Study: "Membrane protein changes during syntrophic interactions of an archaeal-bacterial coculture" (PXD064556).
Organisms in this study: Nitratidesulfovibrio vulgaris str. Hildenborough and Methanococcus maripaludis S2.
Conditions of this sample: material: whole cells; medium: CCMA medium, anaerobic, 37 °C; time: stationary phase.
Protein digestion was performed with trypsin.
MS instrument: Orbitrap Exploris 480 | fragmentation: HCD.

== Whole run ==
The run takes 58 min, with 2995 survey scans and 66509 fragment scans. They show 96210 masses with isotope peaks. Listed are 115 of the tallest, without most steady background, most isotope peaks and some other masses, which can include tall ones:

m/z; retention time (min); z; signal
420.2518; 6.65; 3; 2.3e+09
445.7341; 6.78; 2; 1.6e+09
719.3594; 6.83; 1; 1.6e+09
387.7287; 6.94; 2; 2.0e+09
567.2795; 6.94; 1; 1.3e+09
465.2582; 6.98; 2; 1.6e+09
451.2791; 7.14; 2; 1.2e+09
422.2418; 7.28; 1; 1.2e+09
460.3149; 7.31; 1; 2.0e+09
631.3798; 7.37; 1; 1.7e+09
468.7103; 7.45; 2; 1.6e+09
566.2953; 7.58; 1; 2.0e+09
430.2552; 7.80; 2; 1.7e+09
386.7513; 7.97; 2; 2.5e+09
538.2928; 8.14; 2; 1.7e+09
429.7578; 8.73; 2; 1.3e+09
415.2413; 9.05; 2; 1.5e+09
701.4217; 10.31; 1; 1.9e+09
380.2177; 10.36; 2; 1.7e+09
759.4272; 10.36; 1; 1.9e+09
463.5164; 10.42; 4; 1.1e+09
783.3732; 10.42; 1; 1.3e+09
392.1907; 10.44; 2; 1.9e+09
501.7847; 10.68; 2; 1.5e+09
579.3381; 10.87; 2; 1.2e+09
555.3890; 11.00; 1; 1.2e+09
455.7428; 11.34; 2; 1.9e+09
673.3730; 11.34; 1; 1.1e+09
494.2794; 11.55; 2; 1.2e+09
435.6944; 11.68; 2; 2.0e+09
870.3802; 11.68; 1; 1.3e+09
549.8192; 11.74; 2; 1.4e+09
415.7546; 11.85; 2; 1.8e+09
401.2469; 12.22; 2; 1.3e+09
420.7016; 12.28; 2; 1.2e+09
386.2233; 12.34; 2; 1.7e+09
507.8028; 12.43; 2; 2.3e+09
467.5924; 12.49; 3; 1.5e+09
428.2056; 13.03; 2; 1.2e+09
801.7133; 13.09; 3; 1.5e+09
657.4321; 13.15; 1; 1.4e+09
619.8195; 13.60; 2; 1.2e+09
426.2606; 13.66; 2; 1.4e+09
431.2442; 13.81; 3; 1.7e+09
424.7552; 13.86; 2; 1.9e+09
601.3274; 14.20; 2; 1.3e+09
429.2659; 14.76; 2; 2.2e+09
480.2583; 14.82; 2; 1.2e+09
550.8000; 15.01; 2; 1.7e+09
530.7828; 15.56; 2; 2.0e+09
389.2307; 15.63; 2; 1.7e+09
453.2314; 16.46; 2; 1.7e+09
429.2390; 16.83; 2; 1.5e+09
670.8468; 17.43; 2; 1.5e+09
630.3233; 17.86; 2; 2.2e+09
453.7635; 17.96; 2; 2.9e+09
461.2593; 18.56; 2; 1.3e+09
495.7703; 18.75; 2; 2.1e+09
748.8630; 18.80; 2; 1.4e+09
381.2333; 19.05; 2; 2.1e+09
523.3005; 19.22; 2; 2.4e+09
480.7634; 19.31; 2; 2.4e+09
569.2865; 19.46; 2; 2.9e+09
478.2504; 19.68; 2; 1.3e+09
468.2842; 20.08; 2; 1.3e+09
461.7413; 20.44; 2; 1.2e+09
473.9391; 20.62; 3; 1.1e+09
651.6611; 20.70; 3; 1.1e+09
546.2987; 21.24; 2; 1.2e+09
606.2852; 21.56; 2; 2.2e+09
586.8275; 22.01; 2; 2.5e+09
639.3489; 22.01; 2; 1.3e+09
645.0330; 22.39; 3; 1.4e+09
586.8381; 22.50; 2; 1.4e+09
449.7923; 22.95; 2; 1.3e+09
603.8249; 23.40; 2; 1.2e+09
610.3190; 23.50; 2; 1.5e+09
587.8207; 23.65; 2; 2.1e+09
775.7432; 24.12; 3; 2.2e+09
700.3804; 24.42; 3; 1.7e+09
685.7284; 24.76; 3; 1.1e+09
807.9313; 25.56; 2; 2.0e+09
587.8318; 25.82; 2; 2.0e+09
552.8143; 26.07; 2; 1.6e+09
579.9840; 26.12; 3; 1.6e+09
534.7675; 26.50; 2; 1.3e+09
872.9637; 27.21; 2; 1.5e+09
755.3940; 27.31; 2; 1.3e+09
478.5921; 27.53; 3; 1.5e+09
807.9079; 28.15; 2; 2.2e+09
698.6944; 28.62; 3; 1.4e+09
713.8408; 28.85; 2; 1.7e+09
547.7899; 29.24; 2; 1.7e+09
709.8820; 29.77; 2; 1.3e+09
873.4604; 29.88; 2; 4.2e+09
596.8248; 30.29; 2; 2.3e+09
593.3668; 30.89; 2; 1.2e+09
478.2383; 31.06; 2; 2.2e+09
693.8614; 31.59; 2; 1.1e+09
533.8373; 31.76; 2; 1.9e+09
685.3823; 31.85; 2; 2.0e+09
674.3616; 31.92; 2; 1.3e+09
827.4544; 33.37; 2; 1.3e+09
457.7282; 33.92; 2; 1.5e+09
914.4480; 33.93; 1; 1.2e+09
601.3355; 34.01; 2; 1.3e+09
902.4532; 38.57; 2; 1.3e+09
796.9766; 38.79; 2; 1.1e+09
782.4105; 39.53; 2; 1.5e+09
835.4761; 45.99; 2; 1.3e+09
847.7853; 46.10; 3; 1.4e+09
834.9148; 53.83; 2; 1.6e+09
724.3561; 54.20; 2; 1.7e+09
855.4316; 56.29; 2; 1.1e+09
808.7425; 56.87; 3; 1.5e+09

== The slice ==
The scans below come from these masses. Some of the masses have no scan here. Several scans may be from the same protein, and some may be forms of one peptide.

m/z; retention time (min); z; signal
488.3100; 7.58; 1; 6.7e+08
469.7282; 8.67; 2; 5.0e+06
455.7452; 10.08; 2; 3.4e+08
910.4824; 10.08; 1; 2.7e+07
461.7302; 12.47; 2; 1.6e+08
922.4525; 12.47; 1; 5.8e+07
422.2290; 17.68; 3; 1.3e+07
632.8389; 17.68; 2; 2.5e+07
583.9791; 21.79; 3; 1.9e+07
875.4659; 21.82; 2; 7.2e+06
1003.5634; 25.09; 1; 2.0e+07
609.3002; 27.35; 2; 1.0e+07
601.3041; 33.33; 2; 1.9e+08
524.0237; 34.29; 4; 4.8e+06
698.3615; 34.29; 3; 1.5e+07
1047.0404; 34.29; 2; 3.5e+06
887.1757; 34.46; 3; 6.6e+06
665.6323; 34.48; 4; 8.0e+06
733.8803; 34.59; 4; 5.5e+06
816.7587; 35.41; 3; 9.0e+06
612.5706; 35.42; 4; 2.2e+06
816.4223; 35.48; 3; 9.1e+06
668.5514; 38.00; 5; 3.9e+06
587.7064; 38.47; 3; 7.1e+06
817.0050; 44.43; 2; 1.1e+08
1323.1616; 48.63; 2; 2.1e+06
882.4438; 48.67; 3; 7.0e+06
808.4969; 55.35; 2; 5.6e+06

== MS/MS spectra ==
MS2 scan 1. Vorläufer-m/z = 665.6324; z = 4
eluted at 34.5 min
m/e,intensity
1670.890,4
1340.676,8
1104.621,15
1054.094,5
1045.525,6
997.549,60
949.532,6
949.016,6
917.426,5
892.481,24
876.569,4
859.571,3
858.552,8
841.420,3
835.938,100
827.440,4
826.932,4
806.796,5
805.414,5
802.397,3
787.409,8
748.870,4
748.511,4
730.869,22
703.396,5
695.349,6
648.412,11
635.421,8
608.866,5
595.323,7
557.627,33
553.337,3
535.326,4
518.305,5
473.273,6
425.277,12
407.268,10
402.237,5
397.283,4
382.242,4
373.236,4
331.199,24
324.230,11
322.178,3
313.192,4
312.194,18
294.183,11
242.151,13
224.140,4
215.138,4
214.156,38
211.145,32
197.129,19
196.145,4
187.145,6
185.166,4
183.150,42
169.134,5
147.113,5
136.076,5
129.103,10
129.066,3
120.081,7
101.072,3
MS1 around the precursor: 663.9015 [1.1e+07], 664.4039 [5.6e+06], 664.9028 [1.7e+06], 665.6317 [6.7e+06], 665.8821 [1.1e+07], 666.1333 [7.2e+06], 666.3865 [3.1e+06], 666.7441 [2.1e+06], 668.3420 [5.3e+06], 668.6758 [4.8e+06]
Peak labels:
a1+: 101.07
y1-H2O+: 129.10
y1+: 147.11
internal LP-CO: 183.15
internal LP: 211.15
a2+: 214.16
b2-H2O+: 224.14
b2+: 242.15
internal PIT-H2O: 294.18
internal PIT: 312.19
y3-H2O+: 313.19
b3-NH3+: 322.18
internal LPI: 324.23
y3+: 331.20
y4+: 402.24
internal LPIT: 425.28
y5+: 473.27
b5-H2O+: 535.33
b5+: 553.34
y16+++: 557.63
y17+++: 595.32
b6-H2O+: 648.41
y13++: 695.35
y14++: 730.87
y15++: 787.41
y8+: 802.40
y23+++: 806.80
y16-H2O++: 826.93
y16-H2O++ M+1: 827.44
y16++: 835.94
b8-H2O+: 858.55
y17++: 892.48
y9+: 917.43
y18++: 949.02
y19++: 997.55
y10+: 1045.53
y20++: 1054.09
y21++: 1104.62
Matches: {"QLPITLPILPIASEKKDEAEAAPSK": "99%"}

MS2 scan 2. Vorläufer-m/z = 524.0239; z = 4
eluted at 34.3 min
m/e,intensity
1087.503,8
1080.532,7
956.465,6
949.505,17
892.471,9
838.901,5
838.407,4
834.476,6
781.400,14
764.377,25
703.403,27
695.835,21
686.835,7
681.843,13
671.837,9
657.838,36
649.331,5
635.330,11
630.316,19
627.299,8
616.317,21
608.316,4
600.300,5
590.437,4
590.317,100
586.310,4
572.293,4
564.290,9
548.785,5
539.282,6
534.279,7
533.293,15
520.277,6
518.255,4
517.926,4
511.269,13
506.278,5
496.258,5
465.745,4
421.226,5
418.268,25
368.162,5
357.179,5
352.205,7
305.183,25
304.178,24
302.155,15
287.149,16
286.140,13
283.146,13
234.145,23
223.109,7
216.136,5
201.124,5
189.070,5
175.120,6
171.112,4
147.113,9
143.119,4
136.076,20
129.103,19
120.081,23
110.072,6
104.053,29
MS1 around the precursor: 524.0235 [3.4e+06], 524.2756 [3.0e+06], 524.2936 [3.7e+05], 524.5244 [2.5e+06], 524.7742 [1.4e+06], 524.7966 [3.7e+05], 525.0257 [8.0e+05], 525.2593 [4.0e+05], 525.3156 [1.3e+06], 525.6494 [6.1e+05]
Peak labels:
imm M: 104.05
imm F: 120.08
y1-H2O+: 129.10
imm Y: 136.08
internal LG-CO: 143.12
y1+: 147.11
internal LG: 171.11
internal GM: 189.07
y4-NH3++: 201.12
y2-H2O+: 216.14
y2+: 234.15
internal LGD: 286.14
b2-NH3+: 287.15
internal GML: 302.16
b2+: 304.18
y3+: 305.18
y7++: 352.21
internal GDLA: 357.18
internal FYG: 368.16
y4+: 418.27
internal KFYG: 496.26
b8-H2O++: 511.27
b8++: 520.28
y5+: 533.29
b4+: 564.29
y6+: 590.32
b10++: 630.32
b5+: 635.33
y17+++: 649.33
b11-H2O++: 686.84
b11++: 695.84
y7+: 703.40
b6+: 764.38
b14++: 838.41
b14++ M+1: 838.90
b7+: 892.47
Matches: {"FRPYAEKFYGMLGDLASK": "99%"}

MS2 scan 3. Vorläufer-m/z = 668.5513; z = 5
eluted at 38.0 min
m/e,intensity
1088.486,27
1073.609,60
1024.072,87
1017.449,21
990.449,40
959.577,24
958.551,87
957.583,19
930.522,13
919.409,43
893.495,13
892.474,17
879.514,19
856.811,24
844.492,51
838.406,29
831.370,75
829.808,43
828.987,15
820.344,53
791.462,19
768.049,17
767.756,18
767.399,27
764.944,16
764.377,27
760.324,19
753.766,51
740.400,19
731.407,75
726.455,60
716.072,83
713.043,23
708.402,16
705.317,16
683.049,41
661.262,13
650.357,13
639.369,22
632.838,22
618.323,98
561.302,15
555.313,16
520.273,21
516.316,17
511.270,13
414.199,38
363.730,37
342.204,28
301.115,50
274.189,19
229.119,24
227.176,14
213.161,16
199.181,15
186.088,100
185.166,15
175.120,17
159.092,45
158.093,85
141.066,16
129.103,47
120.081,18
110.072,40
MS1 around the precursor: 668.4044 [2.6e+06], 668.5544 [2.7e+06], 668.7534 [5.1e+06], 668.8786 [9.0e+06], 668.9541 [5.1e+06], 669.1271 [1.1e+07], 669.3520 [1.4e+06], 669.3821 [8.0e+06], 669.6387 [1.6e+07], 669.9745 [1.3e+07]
Against scan 2, the neutral mass is about 1245.65 Da heavier. The peaks in common include scan 2's b6+, b7+, b8++ and b14++.
Peak labels:
imm H: 110.07
imm F: 120.08
y1-NH3+: 158.09
y1+: 175.12
y2+: 274.19
internal LEV: 342.20
y6++: 363.73
b8-H2O++: 511.27
y4+: 516.32
b8++: 520.27
y16+++: 555.31
y12++: 632.84
y19+++: 650.36
y21+++: 713.04
y6+: 726.46
y14++: 740.40
b6+: 764.38
y22+++: 767.40
b14++: 838.41
b7+: 892.47
Matches: {"FRPYAEKFYGMLGDLASKADGSAHPLLEVR": "90%"}
Likely also present: NADLIVMGTTGKTGLDKLLLGSVAER (4+), giving b2+ 186.09, b3+ 301.12, b4+ 414.20, y5+ 561.30, y6+ 618.32, y7+ 731.41, y8+ 844.49, y9+ 957.58

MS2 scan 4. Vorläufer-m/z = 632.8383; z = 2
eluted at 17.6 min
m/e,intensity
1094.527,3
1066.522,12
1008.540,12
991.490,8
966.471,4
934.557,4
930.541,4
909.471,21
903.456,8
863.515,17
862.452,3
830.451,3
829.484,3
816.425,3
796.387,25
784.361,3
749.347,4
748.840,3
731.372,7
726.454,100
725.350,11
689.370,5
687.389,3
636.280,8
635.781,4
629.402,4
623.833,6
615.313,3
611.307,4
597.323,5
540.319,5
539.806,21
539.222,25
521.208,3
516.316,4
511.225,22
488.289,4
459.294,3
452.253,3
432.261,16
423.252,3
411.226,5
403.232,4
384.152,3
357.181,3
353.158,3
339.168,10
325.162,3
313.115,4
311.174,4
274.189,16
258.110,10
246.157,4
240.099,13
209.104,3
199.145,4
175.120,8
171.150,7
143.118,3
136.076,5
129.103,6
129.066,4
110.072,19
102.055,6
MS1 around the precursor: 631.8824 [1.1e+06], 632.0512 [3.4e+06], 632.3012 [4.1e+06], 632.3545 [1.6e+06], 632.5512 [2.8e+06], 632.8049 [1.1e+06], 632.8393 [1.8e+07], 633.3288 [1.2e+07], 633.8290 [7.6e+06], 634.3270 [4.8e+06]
Compared with scan 3, this peptide measures about 2074.06 Da lighter. The peaks in common include that scan's y1+, y2+, y4+ and y6+.
Peak labels:
imm E: 102.06
imm H: 110.07
y1+: 175.12
internal AH: 209.10
y2+: 274.19
b4-H2O+: 313.12
internal GSAH: 353.16
b5-H2O+: 384.15
y3+: 403.23
y7-H2O++: 423.25
y7++: 432.26
a6+: 511.23
y4+: 516.32
b6-H2O+: 521.21
b6+: 539.22
y10++: 539.81
y11++: 597.32
precursor-H2O++: 623.83
y5+: 629.40
b7+: 636.28
y6+: 726.45
b9+: 862.45
y7+: 863.52
y8+: 934.56
b10+: 991.49
Matches: {"ADGSAHPLLEVR": "99%"}

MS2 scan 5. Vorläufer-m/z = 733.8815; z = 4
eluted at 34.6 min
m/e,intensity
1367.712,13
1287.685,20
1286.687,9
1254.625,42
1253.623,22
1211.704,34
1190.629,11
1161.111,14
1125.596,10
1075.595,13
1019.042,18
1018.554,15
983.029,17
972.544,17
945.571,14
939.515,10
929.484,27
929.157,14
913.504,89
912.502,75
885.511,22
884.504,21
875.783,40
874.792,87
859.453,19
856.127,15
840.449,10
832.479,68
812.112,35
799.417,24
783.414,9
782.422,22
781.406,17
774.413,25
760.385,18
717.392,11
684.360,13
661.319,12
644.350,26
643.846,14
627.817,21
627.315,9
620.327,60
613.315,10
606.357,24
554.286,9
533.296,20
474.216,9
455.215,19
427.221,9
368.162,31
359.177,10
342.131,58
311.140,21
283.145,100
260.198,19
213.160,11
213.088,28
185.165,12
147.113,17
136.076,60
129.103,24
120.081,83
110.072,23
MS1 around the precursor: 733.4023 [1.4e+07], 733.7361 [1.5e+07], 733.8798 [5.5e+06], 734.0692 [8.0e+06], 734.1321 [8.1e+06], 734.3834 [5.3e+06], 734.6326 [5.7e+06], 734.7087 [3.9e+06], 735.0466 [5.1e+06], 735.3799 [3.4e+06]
Peak labels:
imm H: 110.07
imm F: 120.08
y1-H2O+: 129.10
imm Y: 136.08
y1+: 147.11
y2+: 260.20
a2+: 283.15
b2+: 311.14
internal GMLG: 359.18
b3+: 368.16
y10++: 606.36
b12++: 627.82
y22+++: 774.41
y23+++: 812.11
y25+++: 874.79
y26+++: 929.16
y26+++ M+1: 929.48
y17++: 939.52
y18++: 983.03
y19++: 1018.55
y22++: 1161.11
y10+: 1211.70
b12+: 1254.63
Matches: {"FYGMLGDLASKADGSAHPLLEVRDEIK": "99%"}
Likely also present: IMRPDVSLPDEIVISSGEIK (3+), giving y5+ 533.30, b5+ 613.32, y6+ 620.33, b7+ 799.42, y8+ 832.48, b8+ 912.50, y9+ 945.57, b11+ 1253.62, y12+ 1286.69

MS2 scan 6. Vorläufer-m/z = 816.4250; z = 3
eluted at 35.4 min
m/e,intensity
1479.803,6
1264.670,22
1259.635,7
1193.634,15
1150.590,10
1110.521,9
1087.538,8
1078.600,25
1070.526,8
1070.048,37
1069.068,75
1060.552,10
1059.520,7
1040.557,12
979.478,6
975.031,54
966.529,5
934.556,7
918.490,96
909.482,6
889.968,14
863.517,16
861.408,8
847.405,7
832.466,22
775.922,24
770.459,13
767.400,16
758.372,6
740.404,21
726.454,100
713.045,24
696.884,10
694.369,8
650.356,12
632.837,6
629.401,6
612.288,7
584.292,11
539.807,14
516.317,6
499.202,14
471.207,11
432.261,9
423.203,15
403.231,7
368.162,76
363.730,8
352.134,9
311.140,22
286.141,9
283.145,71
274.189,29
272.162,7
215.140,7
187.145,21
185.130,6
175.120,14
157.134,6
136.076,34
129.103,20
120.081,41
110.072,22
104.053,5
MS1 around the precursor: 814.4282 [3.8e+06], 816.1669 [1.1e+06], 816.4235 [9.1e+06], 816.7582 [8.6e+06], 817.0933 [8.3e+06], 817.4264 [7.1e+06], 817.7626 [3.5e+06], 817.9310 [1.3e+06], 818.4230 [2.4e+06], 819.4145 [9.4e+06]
Compared with scan 5, this peptide measures about 485.24 Da lighter. Recurring here: scan 5's b2+ and b3+. Moved by the same mass, divided by the ion's charge: scan 5's y10+ to 726.45 (y6+ here), y10++ to 363.73 (y6++ here), y17++ to 696.88 (y13++ here), y18++ to 740.40 (y14++ here), y19++ to 775.92 (y15++ here).
Peak labels:
imm M: 104.05
imm H: 110.07
imm F: 120.08
imm Y: 136.08
internal LA-CO: 157.13
y1+: 175.12
internal LA: 185.13
internal LAS: 272.16
y2+: 274.19
a2+: 283.15
internal LGD: 286.14
b2+: 311.14
internal YGM: 352.13
y6++: 363.73
b3+: 368.16
y3+: 403.23
y7++: 432.26
a4+: 471.21
b4+: 499.20
y4+: 516.32
y10++: 539.81
a5+: 584.29
b5+: 612.29
y5+: 629.40
y12++: 632.84
y13++: 696.88
y21+++: 713.05
y6+: 726.45
y14++: 740.40
y15-NH3++: 767.40
y15++: 775.92
y16++: 832.47
b17++: 861.41
y7+: 863.52
y18-H2O++: 909.48
y18++: 918.49
y8+: 934.56
y19++: 975.03
y20++: 1040.56
y21-NH3++: 1060.55
y21++: 1069.07
y10+: 1078.60
b21++: 1087.54
y22++: 1150.59
y11+: 1193.63
y12+: 1264.67
y14+: 1479.80
Matches: {"FYGMLGDLASKADGSAHPLLEVR": "99%"}

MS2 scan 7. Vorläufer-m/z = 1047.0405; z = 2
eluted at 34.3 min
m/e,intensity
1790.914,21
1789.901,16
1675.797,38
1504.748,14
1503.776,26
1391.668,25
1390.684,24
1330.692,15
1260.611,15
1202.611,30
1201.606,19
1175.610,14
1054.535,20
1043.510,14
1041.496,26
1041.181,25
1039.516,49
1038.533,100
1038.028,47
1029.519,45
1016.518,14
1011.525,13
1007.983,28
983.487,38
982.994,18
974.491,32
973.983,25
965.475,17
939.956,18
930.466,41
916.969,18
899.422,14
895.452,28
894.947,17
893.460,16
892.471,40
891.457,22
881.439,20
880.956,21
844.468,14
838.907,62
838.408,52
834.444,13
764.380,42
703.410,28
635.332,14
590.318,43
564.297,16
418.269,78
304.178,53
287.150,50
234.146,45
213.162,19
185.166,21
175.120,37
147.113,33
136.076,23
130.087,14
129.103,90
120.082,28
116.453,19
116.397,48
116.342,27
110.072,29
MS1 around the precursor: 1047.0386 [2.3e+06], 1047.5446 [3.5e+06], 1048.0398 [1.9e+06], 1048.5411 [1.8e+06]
Same neutral mass as scan 2, at another charge and at about the same time. Shared peaks include scan 2's b6+, b7+, b14++, y1+, y2+, y4+, y6+ and y7+.
Peak labels:
imm F: 120.08
y1-H2O+: 129.10
y1-NH3+: 130.09
imm Y: 136.08
y1+: 147.11
y2+: 234.15
b2-NH3+: 287.15
b2+: 304.18
y4+: 418.27
b4+: 564.30
y6+: 590.32
b5+: 635.33
y7+: 703.41
b6+: 764.38
y8+: 834.44
b14++: 838.41
b14++ M+1: 838.91
y9+: 891.46
b7+: 892.47
b15++: 894.95
y16++: 895.45
b16++: 930.47
b17-NH3++: 965.48
b17++: 973.98
b17++ M+1: 974.49
precursor-H2O++: 1038.03
precursor-NH3++: 1038.53
y10+: 1054.54
y11+: 1201.61
b9+: 1202.61
b11+: 1390.68
b12+: 1503.78
b14+: 1675.80
y16+: 1789.90
y16+ M+1: 1790.91
Matches: {"FRPYAEKFYGMLGDLASK": "99%"}

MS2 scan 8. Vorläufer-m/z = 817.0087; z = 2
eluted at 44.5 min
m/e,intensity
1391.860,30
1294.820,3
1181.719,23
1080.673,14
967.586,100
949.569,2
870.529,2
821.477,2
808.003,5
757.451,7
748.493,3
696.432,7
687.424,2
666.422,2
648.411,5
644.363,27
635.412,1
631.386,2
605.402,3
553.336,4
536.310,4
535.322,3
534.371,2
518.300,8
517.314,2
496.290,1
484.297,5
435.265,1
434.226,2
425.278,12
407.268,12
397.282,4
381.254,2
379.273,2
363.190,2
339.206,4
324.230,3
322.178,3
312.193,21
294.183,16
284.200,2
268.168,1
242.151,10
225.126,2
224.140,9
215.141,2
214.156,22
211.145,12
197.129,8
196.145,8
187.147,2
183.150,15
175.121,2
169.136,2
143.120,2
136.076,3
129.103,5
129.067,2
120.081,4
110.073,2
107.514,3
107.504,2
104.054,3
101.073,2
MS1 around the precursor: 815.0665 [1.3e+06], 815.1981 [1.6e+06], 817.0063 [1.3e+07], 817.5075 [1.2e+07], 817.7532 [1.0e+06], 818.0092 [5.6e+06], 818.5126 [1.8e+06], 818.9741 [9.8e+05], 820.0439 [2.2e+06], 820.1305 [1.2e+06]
Relative to scan 1, the neutral mass is about 1026.50 Da lighter. Shared peaks include that scan's b2+ and b5+. Moved by the same mass, divided by the ion's charge: that scan's y19++ to 484.30 (y9++ here).
Peak labels:
a1+: 101.07
y1-H2O+: 129.10
internal LP-CO: 183.15
internal IT-CO: 187.15
internal IT-H2O: 197.13
internal LP: 211.15
a2+: 214.16
internal IT: 215.14
b2-H2O+: 224.14
b2-NH3+: 225.13
b2+: 242.15
internal PIT-H2O: 294.18
internal PIT: 312.19
b3-NH3+: 322.18
internal LPI: 324.23
b3+: 339.21
y3+: 363.19
internal LPIT: 425.28
y4+: 434.23
b4-NH3+: 435.27
y9++: 484.30
internal PILPI: 534.37
b5-H2O+: 535.32
b5-NH3+: 536.31
b5+: 553.34
internal PILPIA: 605.40
internal PITLPI: 635.41
y6+: 644.36
b6-H2O+: 648.41
b6+: 666.42
y13-H2O++: 687.42
y13++: 696.43
y7+: 757.45
precursor-H2O++: 808.00
y8+: 870.53
y9-H2O+: 949.57
y9+: 967.59
y10+: 1080.67
y11+: 1181.72
y13+: 1391.86
Matches: {"QLPITLPILPIASEK": "99%"}

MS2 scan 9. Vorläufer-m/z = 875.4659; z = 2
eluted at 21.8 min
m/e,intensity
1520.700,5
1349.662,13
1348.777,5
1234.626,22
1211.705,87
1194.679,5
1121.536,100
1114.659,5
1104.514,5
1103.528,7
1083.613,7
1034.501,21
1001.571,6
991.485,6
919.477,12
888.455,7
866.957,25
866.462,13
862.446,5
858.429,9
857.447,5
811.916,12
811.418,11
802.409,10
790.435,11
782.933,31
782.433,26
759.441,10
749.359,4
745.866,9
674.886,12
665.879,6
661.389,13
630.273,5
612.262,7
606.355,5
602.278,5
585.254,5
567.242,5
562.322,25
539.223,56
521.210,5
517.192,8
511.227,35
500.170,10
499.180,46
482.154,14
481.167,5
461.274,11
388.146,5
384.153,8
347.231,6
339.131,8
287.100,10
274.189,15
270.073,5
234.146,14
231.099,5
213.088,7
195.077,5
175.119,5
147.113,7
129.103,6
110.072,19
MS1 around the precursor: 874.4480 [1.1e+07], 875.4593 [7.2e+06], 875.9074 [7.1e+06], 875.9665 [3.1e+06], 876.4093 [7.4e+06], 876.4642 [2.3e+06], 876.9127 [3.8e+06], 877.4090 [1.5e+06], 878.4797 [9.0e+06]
Against scan 4, the neutral mass is about 485.26 Da heavier. Shared peaks include scan 4's b6+, b9+ and b10+. Moved by the same mass: that scan's y2+ to 759.44 (y6+ here), y4+ to 1001.57 (y8+ here), y5+ to 1114.66 (y9+ here), y6+ to 1211.71 (y10+ here), y7+ to 1348.78 (y11+ here).
Peak labels:
imm H: 110.07
y1-H2O+: 129.10
y1+: 147.11
b5-H2O+: 384.15
a6+: 511.23
b6-H2O+: 521.21
b6+: 539.22
y10++: 606.36
y11-H2O++: 665.88
y11++: 674.89
b14++: 745.87
b8+: 749.36
y6+: 759.44
y14++: 782.43
y14++ M+1: 782.93
b15++: 802.41
b9+: 862.45
precursor-H2O++: 866.46
precursor-NH3++: 866.96
b10+: 991.49
y8+: 1001.57
y9+: 1114.66
y10-NH3+: 1194.68
y10+: 1211.71
y11+: 1348.78
Matches: {"ADGSAHPLLEVRDEIK": "99%"}
Likely also present: ETGNDISDEEVTNLSK (2+), giving b2+ 231.10, y2+ 234.15, y3+ 347.23, y4+ 461.27, b5+ 517.19, y5+ 562.32, b6+ 630.27, y6+ 661.39, y7+ 790.44, y8+ 919.48, y9+ 1034.50, y10+ 1121.54, y11+ 1234.63

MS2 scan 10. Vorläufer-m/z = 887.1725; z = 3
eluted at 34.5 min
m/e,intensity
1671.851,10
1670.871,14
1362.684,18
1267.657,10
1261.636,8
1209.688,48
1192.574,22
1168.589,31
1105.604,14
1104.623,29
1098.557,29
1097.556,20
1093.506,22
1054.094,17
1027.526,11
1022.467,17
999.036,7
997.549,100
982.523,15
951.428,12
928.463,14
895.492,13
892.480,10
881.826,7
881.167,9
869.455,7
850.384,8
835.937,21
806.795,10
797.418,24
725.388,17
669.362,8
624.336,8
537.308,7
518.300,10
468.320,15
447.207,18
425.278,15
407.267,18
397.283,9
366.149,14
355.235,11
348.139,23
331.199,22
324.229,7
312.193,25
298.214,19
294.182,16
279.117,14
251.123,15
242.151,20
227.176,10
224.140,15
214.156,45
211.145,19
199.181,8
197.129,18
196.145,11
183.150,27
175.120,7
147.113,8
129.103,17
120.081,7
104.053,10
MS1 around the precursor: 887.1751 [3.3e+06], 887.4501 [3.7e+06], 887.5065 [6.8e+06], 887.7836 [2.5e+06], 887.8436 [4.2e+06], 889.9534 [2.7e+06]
Same neutral mass as scan 1, at another charge and at about the same time. Recurring here: scan 1's y1+, y3+, y16++, y17++, y19++, y20++, y21++ and y23+++.
Peak labels:
y1-H2O+: 129.10
y1+: 147.11
a2+: 214.16
b2-H2O+: 224.14
b2+: 242.15
internal PIT-H2O: 294.18
internal PIT: 312.19
internal LPI: 324.23
y3+: 331.20
internal LPIT: 425.28
y23+++: 806.80
y16++: 835.94
precursor-H2O+++: 881.17
y17++: 892.48
y19++: 997.55
y20++: 1054.09
y21++: 1104.62
y23++: 1209.69
y16+: 1670.87
Matches: {"QLPITLPILPIASEKKDEAEAAPSK": "90%"}
Likely also present: MFSVPGKVDTAQMVADSGITSGSFVK (3+), giving b2+ 279.12, b3+ 366.15, y5+ 537.31, y6+ 624.34, y7+ 725.39, y9+ 895.49, y10+ 982.52, y11+ 1097.56, y12+ 1168.59, b12+ 1261.64, y13+ 1267.66

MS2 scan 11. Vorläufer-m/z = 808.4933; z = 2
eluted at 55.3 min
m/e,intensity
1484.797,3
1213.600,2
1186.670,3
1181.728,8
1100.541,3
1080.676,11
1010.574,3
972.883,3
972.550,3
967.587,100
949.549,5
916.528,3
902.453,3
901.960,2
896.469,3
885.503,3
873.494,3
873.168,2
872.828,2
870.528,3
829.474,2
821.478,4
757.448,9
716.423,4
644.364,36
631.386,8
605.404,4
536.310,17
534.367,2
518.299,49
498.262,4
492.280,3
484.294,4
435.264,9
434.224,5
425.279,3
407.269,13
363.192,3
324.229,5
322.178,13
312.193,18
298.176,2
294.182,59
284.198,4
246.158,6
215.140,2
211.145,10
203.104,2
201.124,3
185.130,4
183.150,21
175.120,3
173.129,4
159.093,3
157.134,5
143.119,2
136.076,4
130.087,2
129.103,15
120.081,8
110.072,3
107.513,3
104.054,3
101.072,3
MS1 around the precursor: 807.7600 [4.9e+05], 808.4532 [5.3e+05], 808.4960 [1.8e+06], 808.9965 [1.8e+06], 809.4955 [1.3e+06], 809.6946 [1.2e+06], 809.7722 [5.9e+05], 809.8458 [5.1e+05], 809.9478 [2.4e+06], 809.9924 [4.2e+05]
Relative to scan 8, this peptide measures about 17.03 Da lighter. The peaks in common include scan 8's y4+, y6+, y7+, y8+, y9+, y9++, y10+ and y11+. Moved by the same mass: scan 8's b3+ to 322.18, b5+ to 536.31.
Peak labels:
imm Q: 101.07
y1-H2O+: 129.10
y1-NH3+: 130.09
internal IA-CO: 157.13
internal LP-CO: 183.15
internal IA: 185.13
internal LP: 211.15
internal IT: 215.14
a3+: 294.18
internal PIT: 312.19
b3+: 322.18
internal LPI: 324.23
y3+: 363.19
a4+: 407.27
internal LPIT: 425.28
y4+: 434.22
b4+: 435.26
y9++: 484.29
internal PIASE: 498.26
b5-H2O+: 518.30
internal PILPI: 534.37
b5+: 536.31
internal PILPIA: 605.40
b6-H2O+: 631.39
y6+: 644.36
y7+: 757.45
y8+: 870.53
y9+: 967.59
y10+: 1080.68
y11+: 1181.73
Matches: {"[Gln->pyro-Glu]-QLPITLPILPIASEK": "99%"}

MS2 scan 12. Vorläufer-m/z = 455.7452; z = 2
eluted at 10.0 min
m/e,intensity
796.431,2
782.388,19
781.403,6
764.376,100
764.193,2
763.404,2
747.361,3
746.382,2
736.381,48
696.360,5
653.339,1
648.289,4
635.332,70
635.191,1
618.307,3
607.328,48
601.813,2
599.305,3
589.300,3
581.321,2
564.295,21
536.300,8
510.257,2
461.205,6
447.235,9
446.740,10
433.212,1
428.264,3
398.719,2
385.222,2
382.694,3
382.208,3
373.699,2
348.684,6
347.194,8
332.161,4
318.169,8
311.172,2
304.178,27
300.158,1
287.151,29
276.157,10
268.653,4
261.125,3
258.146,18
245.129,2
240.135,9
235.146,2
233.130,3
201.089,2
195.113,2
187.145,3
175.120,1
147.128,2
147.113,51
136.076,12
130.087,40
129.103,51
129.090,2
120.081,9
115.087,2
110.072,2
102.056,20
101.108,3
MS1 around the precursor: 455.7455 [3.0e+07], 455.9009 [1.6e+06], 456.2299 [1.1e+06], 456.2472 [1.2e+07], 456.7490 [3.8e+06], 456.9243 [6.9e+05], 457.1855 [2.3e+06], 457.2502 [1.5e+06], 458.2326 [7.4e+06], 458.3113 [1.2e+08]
Against scan 7, the neutral mass is about 1182.59 Da lighter. Recurring here: scan 7's b2+, b4+, b5+, b6+ and y1+. Shifted by that mass, divided by the ion's charge: scan 7's b17++ to 382.69 (b6++ here).
Peak labels:
imm K: 101.11
imm E: 102.06
imm F: 120.08
y1-H2O+: 129.10
y1-NH3+: 130.09
imm Y: 136.08
y1+: 147.11
internal AE: 201.09
internal PY-CO: 233.13
y2-H2O+: 258.15
internal PY: 261.13
y2+: 276.16
b2-NH3+: 287.15
b2+: 304.18
b5++: 318.17
internal PYA: 332.16
y3+: 347.19
y6-NH3++: 373.70
y6++: 382.21
b6++: 382.69
precursor-H2O++: 446.74
precursor-NH3++: 447.24
internal PYAE: 461.21
y4+: 510.26
a4+: 536.30
b4+: 564.30
y5-H2O+: 589.30
b5-NH3+: 618.31
b5+: 635.33
a6+: 736.38
y6-NH3+: 746.38
b6+: 764.38
Matches: {"FRPYAEK": "99%"}

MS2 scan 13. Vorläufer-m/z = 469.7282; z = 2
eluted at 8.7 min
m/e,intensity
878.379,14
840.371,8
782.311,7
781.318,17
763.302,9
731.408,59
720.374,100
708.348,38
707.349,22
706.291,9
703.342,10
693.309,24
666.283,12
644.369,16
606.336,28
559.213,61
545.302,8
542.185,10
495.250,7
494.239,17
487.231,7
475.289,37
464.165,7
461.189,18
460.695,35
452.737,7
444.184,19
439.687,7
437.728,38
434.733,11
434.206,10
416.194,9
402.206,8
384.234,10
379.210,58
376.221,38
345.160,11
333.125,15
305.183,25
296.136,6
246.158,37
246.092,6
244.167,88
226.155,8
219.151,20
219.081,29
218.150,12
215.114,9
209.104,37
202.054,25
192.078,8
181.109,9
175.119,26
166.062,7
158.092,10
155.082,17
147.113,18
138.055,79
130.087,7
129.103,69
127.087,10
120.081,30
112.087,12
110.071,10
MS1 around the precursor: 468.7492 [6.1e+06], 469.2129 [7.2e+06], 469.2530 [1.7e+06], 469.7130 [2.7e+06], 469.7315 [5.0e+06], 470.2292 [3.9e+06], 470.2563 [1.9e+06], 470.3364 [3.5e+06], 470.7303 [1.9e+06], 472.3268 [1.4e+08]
Peak labels:
y1-H2O+: 129.10
y1-NH3+: 130.09
y1+: 147.11
b2-CH4SO+: 155.08
y2+: 218.15
b2+: 219.08
y3+: 305.18
b3+: 333.13
internal NMV: 345.16
y4+: 376.22
y8-CH4SO++: 402.21
y8++: 434.21
precursor-CH4SO++: 437.73
b4+: 464.17
y5+: 475.29
y6+: 606.34
y7-NH3+: 703.34
y7+: 720.37
Matches: {"AM[Oxidation]NMVASAK": "99%"}
Likely also present: RDGDDFGR (2+), giving y1+ 175.12, y3+ 379.21, b4+ 444.18, y4+ 494.24, b5+ 559.21, y6+ 666.28, b7+ 763.30, y7+ 781.32

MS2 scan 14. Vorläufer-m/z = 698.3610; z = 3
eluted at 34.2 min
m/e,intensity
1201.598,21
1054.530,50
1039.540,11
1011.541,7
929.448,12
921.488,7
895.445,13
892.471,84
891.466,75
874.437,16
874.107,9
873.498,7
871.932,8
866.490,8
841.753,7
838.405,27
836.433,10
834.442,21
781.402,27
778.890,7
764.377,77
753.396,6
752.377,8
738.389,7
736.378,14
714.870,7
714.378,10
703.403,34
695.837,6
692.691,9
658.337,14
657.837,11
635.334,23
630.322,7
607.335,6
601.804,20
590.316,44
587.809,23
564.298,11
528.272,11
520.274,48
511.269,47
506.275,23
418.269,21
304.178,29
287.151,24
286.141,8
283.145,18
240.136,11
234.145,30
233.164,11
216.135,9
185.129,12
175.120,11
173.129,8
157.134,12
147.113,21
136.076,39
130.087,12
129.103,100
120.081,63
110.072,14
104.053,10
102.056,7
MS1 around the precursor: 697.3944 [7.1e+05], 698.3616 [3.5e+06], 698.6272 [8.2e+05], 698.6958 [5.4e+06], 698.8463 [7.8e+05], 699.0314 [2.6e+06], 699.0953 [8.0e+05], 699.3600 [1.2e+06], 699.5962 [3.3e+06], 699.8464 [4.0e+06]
Same neutral mass as scan 7, in a different charge state and at about the same time. The peaks in common include that scan's y4+, y6+, y7+, y8+, y9+, y10+, y11+ and y16++.
Peak labels:
imm E: 102.06
imm M: 104.05
imm F: 120.08
y1-H2O+: 129.10
y1-NH3+: 130.09
imm Y: 136.08
y1+: 147.11
internal LA-CO: 157.13
internal LA: 185.13
y2-H2O+: 216.14
y2+: 234.15
internal LGD: 286.14
b2-NH3+: 287.15
b2+: 304.18
y4+: 418.27
b8-H2O++: 511.27
b8++: 520.27
b4+: 564.30
y6+: 590.32
b9++: 601.80
a5+: 607.34
b10++: 630.32
b5+: 635.33
precursor-NH3+++: 692.69
b11++: 695.84
y7+: 703.40
a6+: 736.38
b12++: 752.38
b6+: 764.38
y8+: 834.44
b14++: 838.41
y9-NH3+: 874.44
y9+: 891.47
b7+: 892.47
y16++: 895.45
a8+: 1011.54
b8+: 1039.54
y10+: 1054.53
y11+: 1201.60
Matches: {"FRPYAEKFYGMLGDLASK": "99%"}

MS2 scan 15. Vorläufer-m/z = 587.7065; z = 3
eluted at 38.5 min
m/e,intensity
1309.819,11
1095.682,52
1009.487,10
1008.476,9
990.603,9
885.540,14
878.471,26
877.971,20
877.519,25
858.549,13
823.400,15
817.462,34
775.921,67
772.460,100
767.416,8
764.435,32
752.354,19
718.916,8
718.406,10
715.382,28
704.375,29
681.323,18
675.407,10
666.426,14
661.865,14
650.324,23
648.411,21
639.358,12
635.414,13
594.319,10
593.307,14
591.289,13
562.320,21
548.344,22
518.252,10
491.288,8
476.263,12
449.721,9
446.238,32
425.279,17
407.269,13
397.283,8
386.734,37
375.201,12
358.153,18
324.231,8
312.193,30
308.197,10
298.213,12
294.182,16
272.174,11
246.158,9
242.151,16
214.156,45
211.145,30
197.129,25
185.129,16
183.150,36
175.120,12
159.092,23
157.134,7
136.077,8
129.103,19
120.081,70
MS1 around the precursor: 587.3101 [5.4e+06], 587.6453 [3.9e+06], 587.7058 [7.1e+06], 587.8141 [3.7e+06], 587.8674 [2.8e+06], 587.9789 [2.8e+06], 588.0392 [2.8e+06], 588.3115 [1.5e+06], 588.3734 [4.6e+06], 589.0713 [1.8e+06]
Compared with scan 8, the neutral mass is about 128.09 Da heavier. The peaks in common include that scan's b2+ and b6+. Shifted by that mass: that scan's y3+ to 491.29 (y4+ here), y4+ to 562.32 (y5+ here), y6+ to 772.46 (y7+ here), y7+ to 885.54 (y8+ here), y9+ to 1095.68 (y10+ here).
Peak labels:
y1-H2O+: 129.10
a2+: 214.16
b2+: 242.15
internal PIT-H2O: 294.18
internal PIT: 312.19
internal LPI: 324.23
y7++: 386.73
internal LPIT: 425.28
y4+: 491.29
y10++: 548.34
y5+: 562.32
internal PITLPI: 635.41
b6-H2O+: 648.41
b6+: 666.43
y6+: 675.41
y7+: 772.46
b8-H2O+: 858.55
y8+: 885.54
y10+: 1095.68
y12+: 1309.82
Matches: {"QLPITLPILPIASEKK": "99%"}
Likely also present: MSIPPLLGQAAYDEVR (3+), giving y1+ 175.12, b6+ 639.36, y5+ 681.32, y7+ 823.40, y9+ 1008.48

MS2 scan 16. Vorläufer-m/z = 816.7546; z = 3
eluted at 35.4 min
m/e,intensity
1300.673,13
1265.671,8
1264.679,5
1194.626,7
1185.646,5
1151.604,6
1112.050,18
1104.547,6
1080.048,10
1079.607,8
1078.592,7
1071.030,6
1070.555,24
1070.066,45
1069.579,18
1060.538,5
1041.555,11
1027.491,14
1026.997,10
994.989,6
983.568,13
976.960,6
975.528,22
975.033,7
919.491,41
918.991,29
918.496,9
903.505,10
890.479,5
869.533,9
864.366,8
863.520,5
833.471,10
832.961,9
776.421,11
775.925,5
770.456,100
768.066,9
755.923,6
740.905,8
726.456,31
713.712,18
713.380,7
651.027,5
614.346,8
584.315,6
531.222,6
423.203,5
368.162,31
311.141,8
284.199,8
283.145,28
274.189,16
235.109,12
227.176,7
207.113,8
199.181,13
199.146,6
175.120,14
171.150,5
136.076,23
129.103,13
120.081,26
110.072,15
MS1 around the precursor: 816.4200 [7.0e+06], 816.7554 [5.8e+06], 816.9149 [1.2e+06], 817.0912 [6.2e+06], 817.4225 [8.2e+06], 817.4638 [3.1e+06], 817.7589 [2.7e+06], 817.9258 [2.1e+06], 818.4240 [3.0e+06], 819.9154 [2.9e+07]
Peak labels:
imm H: 110.07
imm F: 120.08
imm Y: 136.08
y1+: 175.12
y2+: 274.19
a2+: 283.15
b2+: 311.14
b3+: 368.16
y6+: 726.46
y15++: 775.93
y15++ M+1: 776.42
y7+: 863.52
y18++: 918.50
y18++ M+1: 918.99
y18++ M+2: 919.49
y19++: 975.03
y19++ M+1: 975.53
y21-NH3++: 1060.54
y10+: 1078.59
y12+: 1264.68
y12+ M+1: 1265.67
Matches: {"FYGMLGDLASKADGSAHPLLEVR with an M+1 precursor": "99%"}

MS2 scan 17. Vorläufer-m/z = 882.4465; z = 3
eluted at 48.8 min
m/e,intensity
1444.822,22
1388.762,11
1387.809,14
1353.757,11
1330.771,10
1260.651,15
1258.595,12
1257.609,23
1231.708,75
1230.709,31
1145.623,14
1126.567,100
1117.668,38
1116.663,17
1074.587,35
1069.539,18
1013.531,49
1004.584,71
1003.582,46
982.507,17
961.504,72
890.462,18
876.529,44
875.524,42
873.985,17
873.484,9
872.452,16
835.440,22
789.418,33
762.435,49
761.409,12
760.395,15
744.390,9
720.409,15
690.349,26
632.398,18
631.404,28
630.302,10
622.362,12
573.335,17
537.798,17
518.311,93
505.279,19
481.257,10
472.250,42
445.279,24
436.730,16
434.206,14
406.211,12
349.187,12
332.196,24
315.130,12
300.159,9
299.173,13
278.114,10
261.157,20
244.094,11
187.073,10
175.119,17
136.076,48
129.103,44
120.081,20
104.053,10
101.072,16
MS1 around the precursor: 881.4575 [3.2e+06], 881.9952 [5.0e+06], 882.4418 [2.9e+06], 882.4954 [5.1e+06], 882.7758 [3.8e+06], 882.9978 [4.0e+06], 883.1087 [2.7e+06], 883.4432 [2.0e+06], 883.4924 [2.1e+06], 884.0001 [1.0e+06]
Peak labels:
imm Q: 101.07
imm M: 104.05
imm F: 120.08
y1-H2O+: 129.10
y2+: 261.16
internal LAN: 299.17
internal IAD: 300.16
internal ADQ: 315.13
y3+: 332.20
b8-H2O++: 436.73
y4+: 445.28
b9-H2O++: 472.25
b9++: 481.26
b10++: 537.80
y5+: 573.34
b6+: 690.35
y6+: 720.41
b7+: 789.42
y7+: 835.44
b8-H2O+: 872.45
b8+: 890.46
b9+: 961.50
y8+: 982.51
y9+: 1069.54
b10+: 1074.59
y10+: 1126.57
b11+: 1145.62
y11+: 1257.61
b12+: 1260.65
Matches: {"KADFEVVTAIADQMGSFDFQLANK": "90%"}
Likely also present: GVYGGVNLQIMLPFVR (2+), giving y1+ 175.12, b5+ 434.21, y4+ 518.31, y6+ 762.44, y7+ 875.52, y8+ 1003.58, y9+ 1116.66, y10+ 1230.71

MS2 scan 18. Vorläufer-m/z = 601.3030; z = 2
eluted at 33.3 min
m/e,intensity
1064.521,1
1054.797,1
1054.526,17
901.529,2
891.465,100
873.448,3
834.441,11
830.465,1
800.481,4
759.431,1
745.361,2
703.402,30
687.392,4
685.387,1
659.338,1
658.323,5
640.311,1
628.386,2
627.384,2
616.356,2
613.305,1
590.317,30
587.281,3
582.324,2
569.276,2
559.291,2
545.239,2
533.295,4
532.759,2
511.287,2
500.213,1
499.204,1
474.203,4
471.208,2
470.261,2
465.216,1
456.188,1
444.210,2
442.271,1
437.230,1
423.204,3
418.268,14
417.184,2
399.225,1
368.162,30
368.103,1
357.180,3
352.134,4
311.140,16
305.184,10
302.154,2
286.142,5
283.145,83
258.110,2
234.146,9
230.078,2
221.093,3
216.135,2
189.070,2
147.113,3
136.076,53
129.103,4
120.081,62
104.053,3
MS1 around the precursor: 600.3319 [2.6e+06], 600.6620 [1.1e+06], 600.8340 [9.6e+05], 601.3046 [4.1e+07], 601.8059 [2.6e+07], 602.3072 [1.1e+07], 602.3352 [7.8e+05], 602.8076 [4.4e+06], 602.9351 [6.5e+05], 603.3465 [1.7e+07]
Relative to scan 14, this peptide measures about 891.47 Da lighter. Shared peaks include scan 14's y1+, y2+, y4+, y6+, y7+, y8+, y9+ and y10+.
Peak labels:
imm M: 104.05
imm F: 120.08
y1-H2O+: 129.10
imm Y: 136.08
y1+: 147.11
internal GM: 189.07
y2-H2O+: 216.14
internal YG: 221.09
y2+: 234.15
a2+: 283.15
internal LGD: 286.14
internal GML: 302.15
y3+: 305.18
b2+: 311.14
internal YGM: 352.13
internal GDLA: 357.18
b3+: 368.16
internal LGDL: 399.23
internal MLGD: 417.18
y4+: 418.27
y9-H2O++: 437.23
internal YGML: 465.22
a4+: 471.21
b4+: 499.20
y5+: 533.30
y6+: 590.32
y7-H2O+: 685.39
y7+: 703.40
y8+: 834.44
y9-H2O+: 873.45
y9+: 891.47
y10+: 1054.53
Matches: {"FYGMLGDLASK": "99%"}

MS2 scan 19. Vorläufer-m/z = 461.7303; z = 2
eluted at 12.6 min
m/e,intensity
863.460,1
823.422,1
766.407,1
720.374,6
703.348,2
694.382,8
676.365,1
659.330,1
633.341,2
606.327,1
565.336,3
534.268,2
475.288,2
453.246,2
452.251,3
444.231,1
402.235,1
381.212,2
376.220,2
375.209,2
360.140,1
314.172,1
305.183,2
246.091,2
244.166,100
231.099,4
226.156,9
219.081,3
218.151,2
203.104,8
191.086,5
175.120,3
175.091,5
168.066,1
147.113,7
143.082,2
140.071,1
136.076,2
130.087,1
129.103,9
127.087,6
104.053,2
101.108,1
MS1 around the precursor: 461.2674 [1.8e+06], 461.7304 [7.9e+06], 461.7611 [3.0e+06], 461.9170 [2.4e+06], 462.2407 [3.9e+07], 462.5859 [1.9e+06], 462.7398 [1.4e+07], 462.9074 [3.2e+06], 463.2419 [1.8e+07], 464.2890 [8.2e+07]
Compared with scan 13, this peptide measures about 16.00 Da lighter. The peaks in common include scan 13's y1+, y2+, y3+, y4+, y5+, y6+ and y7+.
Peak labels:
imm K: 101.11
imm M: 104.05
y1-H2O+: 129.10
y1-NH3+: 130.09
y1+: 147.11
a2+: 175.09
y2+: 218.15
y3+: 305.18
y4+: 376.22
y5+: 475.29
y6+: 606.33
y7-NH3+: 703.35
y7+: 720.37
Matches: {"AMNMVASAK": "90%"}

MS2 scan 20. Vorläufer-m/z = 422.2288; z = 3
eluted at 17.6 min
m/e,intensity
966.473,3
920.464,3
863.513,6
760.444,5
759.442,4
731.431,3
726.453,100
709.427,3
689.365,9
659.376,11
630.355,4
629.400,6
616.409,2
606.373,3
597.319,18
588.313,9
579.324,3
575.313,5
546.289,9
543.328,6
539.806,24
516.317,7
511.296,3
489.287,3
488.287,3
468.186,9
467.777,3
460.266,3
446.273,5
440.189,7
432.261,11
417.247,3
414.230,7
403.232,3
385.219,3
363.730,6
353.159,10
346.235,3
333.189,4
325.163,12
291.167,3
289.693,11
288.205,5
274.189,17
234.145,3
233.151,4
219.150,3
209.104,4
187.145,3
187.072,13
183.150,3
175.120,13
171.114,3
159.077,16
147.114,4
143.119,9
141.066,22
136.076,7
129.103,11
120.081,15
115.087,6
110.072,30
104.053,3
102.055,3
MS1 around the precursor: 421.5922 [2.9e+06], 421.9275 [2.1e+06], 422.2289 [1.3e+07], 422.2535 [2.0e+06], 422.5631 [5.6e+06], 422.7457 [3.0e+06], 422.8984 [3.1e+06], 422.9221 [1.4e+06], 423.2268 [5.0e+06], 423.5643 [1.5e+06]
Same neutral mass as scan 4, in a different charge state and at about the same time. The peaks in common include that scan's y3+, y4+, y5+, y6+, y7+, y7++, y10++ and y11++.
Peak labels:
imm E: 102.06
imm H: 110.07
a2+: 159.08
y1+: 175.12
b2+: 187.07
internal AH: 209.10
y2+: 274.19
internal GSAH: 353.16
y6++: 363.73
y3-H2O+: 385.22
y3+: 403.23
y7++: 432.26
y8++: 467.78
y9++: 511.30
y4+: 516.32
y10++: 539.81
y11-H2O++: 588.31
y11++: 597.32
y5+: 629.40
y6-NH3+: 709.43
y6+: 726.45
y7+: 863.51
Matches: {"ADGSAHPLLEVR": "99%"}

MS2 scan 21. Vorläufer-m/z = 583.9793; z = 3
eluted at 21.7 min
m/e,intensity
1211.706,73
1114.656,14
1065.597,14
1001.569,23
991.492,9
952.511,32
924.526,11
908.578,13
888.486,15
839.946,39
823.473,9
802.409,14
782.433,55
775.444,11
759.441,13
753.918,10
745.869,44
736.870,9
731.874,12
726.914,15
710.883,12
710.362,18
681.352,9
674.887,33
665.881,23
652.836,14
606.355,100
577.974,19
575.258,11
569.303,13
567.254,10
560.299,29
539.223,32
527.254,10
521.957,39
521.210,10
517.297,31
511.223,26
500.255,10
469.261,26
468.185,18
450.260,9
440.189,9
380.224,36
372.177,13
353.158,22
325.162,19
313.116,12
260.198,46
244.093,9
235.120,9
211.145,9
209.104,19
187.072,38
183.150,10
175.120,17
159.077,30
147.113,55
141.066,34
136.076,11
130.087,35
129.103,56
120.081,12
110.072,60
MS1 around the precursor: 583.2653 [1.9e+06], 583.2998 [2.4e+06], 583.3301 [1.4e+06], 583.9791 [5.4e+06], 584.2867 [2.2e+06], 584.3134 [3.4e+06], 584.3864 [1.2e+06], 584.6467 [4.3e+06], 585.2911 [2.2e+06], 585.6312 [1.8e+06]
The same neutral mass as scan 9, at another charge and at about the same time. Shared peaks include scan 9's y1+, y6+, y8+, y9+, y10+, y10++, y11++ and y14++.
Peak labels:
imm H: 110.07
y1-H2O+: 129.10
y1-NH3+: 130.09
y1+: 147.11
a2+: 159.08
internal PL-CO: 183.15
b2+: 187.07
internal AH: 209.10
internal PL: 211.15
internal HP: 235.12
b3+: 244.09
y2+: 260.20
b4-H2O+: 313.12
internal GSAH: 353.16
y6++: 380.22
b6-H2O+: 521.21
y14+++: 521.96
b6+: 539.22
y15+++: 560.30
precursor-H2O+++: 577.97
y10++: 606.36
y11-H2O++: 665.88
y11++: 674.89
b13++: 681.35
b14-H2O++: 736.87
b14++: 745.87
y13++: 753.92
y6+: 759.44
y14++: 782.43
b15++: 802.41
y15++: 839.95
y7+: 888.49
b10+: 991.49
y8+: 1001.57
y9+: 1114.66
y10+: 1211.71
Matches: {"ADGSAHPLLEVRDEIK": "99%"}

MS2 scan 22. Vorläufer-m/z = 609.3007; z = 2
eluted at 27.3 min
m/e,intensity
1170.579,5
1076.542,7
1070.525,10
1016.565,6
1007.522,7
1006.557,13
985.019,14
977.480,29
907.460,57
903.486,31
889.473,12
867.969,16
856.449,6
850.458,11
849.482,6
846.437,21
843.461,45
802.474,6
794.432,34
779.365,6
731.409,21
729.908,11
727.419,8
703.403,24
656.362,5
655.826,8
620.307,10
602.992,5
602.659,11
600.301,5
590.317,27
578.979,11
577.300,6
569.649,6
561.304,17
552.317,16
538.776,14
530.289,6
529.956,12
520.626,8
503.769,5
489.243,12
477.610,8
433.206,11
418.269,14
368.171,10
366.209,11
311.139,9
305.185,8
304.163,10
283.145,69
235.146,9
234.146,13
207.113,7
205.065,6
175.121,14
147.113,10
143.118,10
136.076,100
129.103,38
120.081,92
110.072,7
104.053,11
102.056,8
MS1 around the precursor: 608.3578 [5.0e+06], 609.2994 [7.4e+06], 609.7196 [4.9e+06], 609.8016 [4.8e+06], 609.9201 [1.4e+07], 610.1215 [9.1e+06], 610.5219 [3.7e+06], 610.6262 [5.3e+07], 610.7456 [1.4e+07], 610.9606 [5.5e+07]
Relative to scan 18, this peptide measures about 16.00 Da heavier. The peaks in common include scan 18's b2+, y1+, y2+, y3+, y4+, y6+ and y7+. Shifted by that mass: that scan's y9+ to 907.46, y10+ to 1070.53.
Peak labels:
imm M: 104.05
imm F: 120.08
y1-H2O+: 129.10
imm Y: 136.08
y1+: 147.11
internal GM[Oxidation]: 205.07
y2+: 234.15
a2+: 283.15
y3+: 305.19
b2+: 311.14
y4+: 418.27
precursor-CH4SO++: 577.30
y6+: 590.32
precursor-H2O++: 600.30
y7+: 703.40
y9-CH4SO+: 843.46
y9+: 907.46
y10+: 1070.53
Matches: {"FYGM[Oxidation]LGDLASK": "99%"}

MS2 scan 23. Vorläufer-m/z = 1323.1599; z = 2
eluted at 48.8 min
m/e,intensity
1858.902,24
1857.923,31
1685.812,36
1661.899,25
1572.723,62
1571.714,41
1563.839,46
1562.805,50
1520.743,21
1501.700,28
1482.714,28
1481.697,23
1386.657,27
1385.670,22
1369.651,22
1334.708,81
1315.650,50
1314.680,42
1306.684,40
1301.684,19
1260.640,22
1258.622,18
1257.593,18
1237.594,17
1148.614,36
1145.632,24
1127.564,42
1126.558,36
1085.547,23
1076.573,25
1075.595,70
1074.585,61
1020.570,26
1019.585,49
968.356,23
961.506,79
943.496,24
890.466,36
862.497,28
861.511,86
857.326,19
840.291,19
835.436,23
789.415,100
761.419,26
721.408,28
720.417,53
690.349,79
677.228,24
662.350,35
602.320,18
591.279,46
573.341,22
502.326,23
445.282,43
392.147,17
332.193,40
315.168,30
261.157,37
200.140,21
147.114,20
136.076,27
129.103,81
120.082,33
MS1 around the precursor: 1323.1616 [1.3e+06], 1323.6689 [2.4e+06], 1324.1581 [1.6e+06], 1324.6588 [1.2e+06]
The same neutral mass as scan 17, in a different charge state and at about the same time. Recurring here: that scan's y2+, y3+, y4+, y5+, y6+, y7+, y10+ and y11+.
Peak labels:
imm F: 120.08
y1-H2O+: 129.10
y1+: 147.11
b2+: 200.14
y2+: 261.16
b3+: 315.17
y3+: 332.19
internal DFE: 392.15
y4+: 445.28
y5+: 573.34
b5+: 591.28
a6+: 662.35
b6+: 690.35
y6+: 720.42
a7+: 761.42
b7+: 789.42
y7+: 835.44
b8+: 890.47
b9-H2O+: 943.50
b9+: 961.51
b10+: 1074.59
b10+ M+1: 1075.60
y10+: 1126.56
y10+ M+1: 1127.56
b11+: 1145.63
y11+: 1257.59
b12+: 1260.64
y12+: 1385.67
y14+: 1571.71
y14+ M+1: 1572.72
Matches: {"KADFEVVTAIADQMGSFDFQLANK": "99%"}
Likely also present: MGDFENYQVDIWEGTPYVEILK (2+), giving y4+ 502.33, y7+ 861.51, y9+ 1019.59, y11+ 1334.71

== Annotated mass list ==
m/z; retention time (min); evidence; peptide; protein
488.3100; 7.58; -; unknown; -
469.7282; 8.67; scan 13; AM[Oxidation]NMVASAK; atpG
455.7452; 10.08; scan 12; FRPYAEK; atpG
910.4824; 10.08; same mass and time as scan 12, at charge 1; FRPYAEK; atpG
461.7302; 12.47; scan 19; AMNMVASAK; atpG
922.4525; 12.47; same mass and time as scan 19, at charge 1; AMNMVASAK; atpG
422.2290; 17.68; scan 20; ADGSAHPLLEVR; atpG
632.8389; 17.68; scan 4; ADGSAHPLLEVR; atpG
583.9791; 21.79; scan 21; ADGSAHPLLEVRDEIK; atpG
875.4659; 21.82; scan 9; ADGSAHPLLEVRDEIK; atpG
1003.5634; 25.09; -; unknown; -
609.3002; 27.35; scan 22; FYGM[Oxidation]LGDLASK; atpG
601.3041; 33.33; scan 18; FYGMLGDLASK; atpG
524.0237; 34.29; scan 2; FRPYAEKFYGMLGDLASK; atpG
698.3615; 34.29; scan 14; FRPYAEKFYGMLGDLASK; atpG
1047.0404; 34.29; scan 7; FRPYAEKFYGMLGDLASK; atpG
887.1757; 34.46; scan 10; QLPITLPILPIASEKKDEAEAAPSK; atpG
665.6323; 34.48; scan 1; QLPITLPILPIASEKKDEAEAAPSK; atpG
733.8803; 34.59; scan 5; FYGMLGDLASKADGSAHPLLEVRDEIK; atpG
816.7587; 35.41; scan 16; FYGMLGDLASKADGSAHPLLEVR with an M+1 precursor; atpG
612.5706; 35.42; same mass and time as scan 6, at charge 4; FYGMLGDLASKADGSAHPLLEVR; atpG
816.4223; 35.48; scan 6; FYGMLGDLASKADGSAHPLLEVR; atpG
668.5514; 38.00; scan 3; FRPYAEKFYGMLGDLASKADGSAHPLLEVR; atpG
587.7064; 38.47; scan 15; QLPITLPILPIASEKK; atpG
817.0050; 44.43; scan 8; QLPITLPILPIASEK; atpG
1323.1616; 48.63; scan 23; KADFEVVTAIADQMGSFDFQLANK; atpG
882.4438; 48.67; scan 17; KADFEVVTAIADQMGSFDFQLANK; atpG
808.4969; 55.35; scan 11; [Gln->pyro-Glu]-QLPITLPILPIASEK; atpG

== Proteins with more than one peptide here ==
- Scans 1, 2, 3, 4, 5, 6, 7, 8, 9, 10, 11, 12, 13, 14, 15, 16, 17, 18, 19, 20, 21, 22 and 23: 13 peptides of ATP synthase gamma chain (atpG, Q72E03, Nitratidesulfovibrio vulgaris). These scans cover residues 23-31, 42-75, 129-152 and 182-206 of its 291 residues.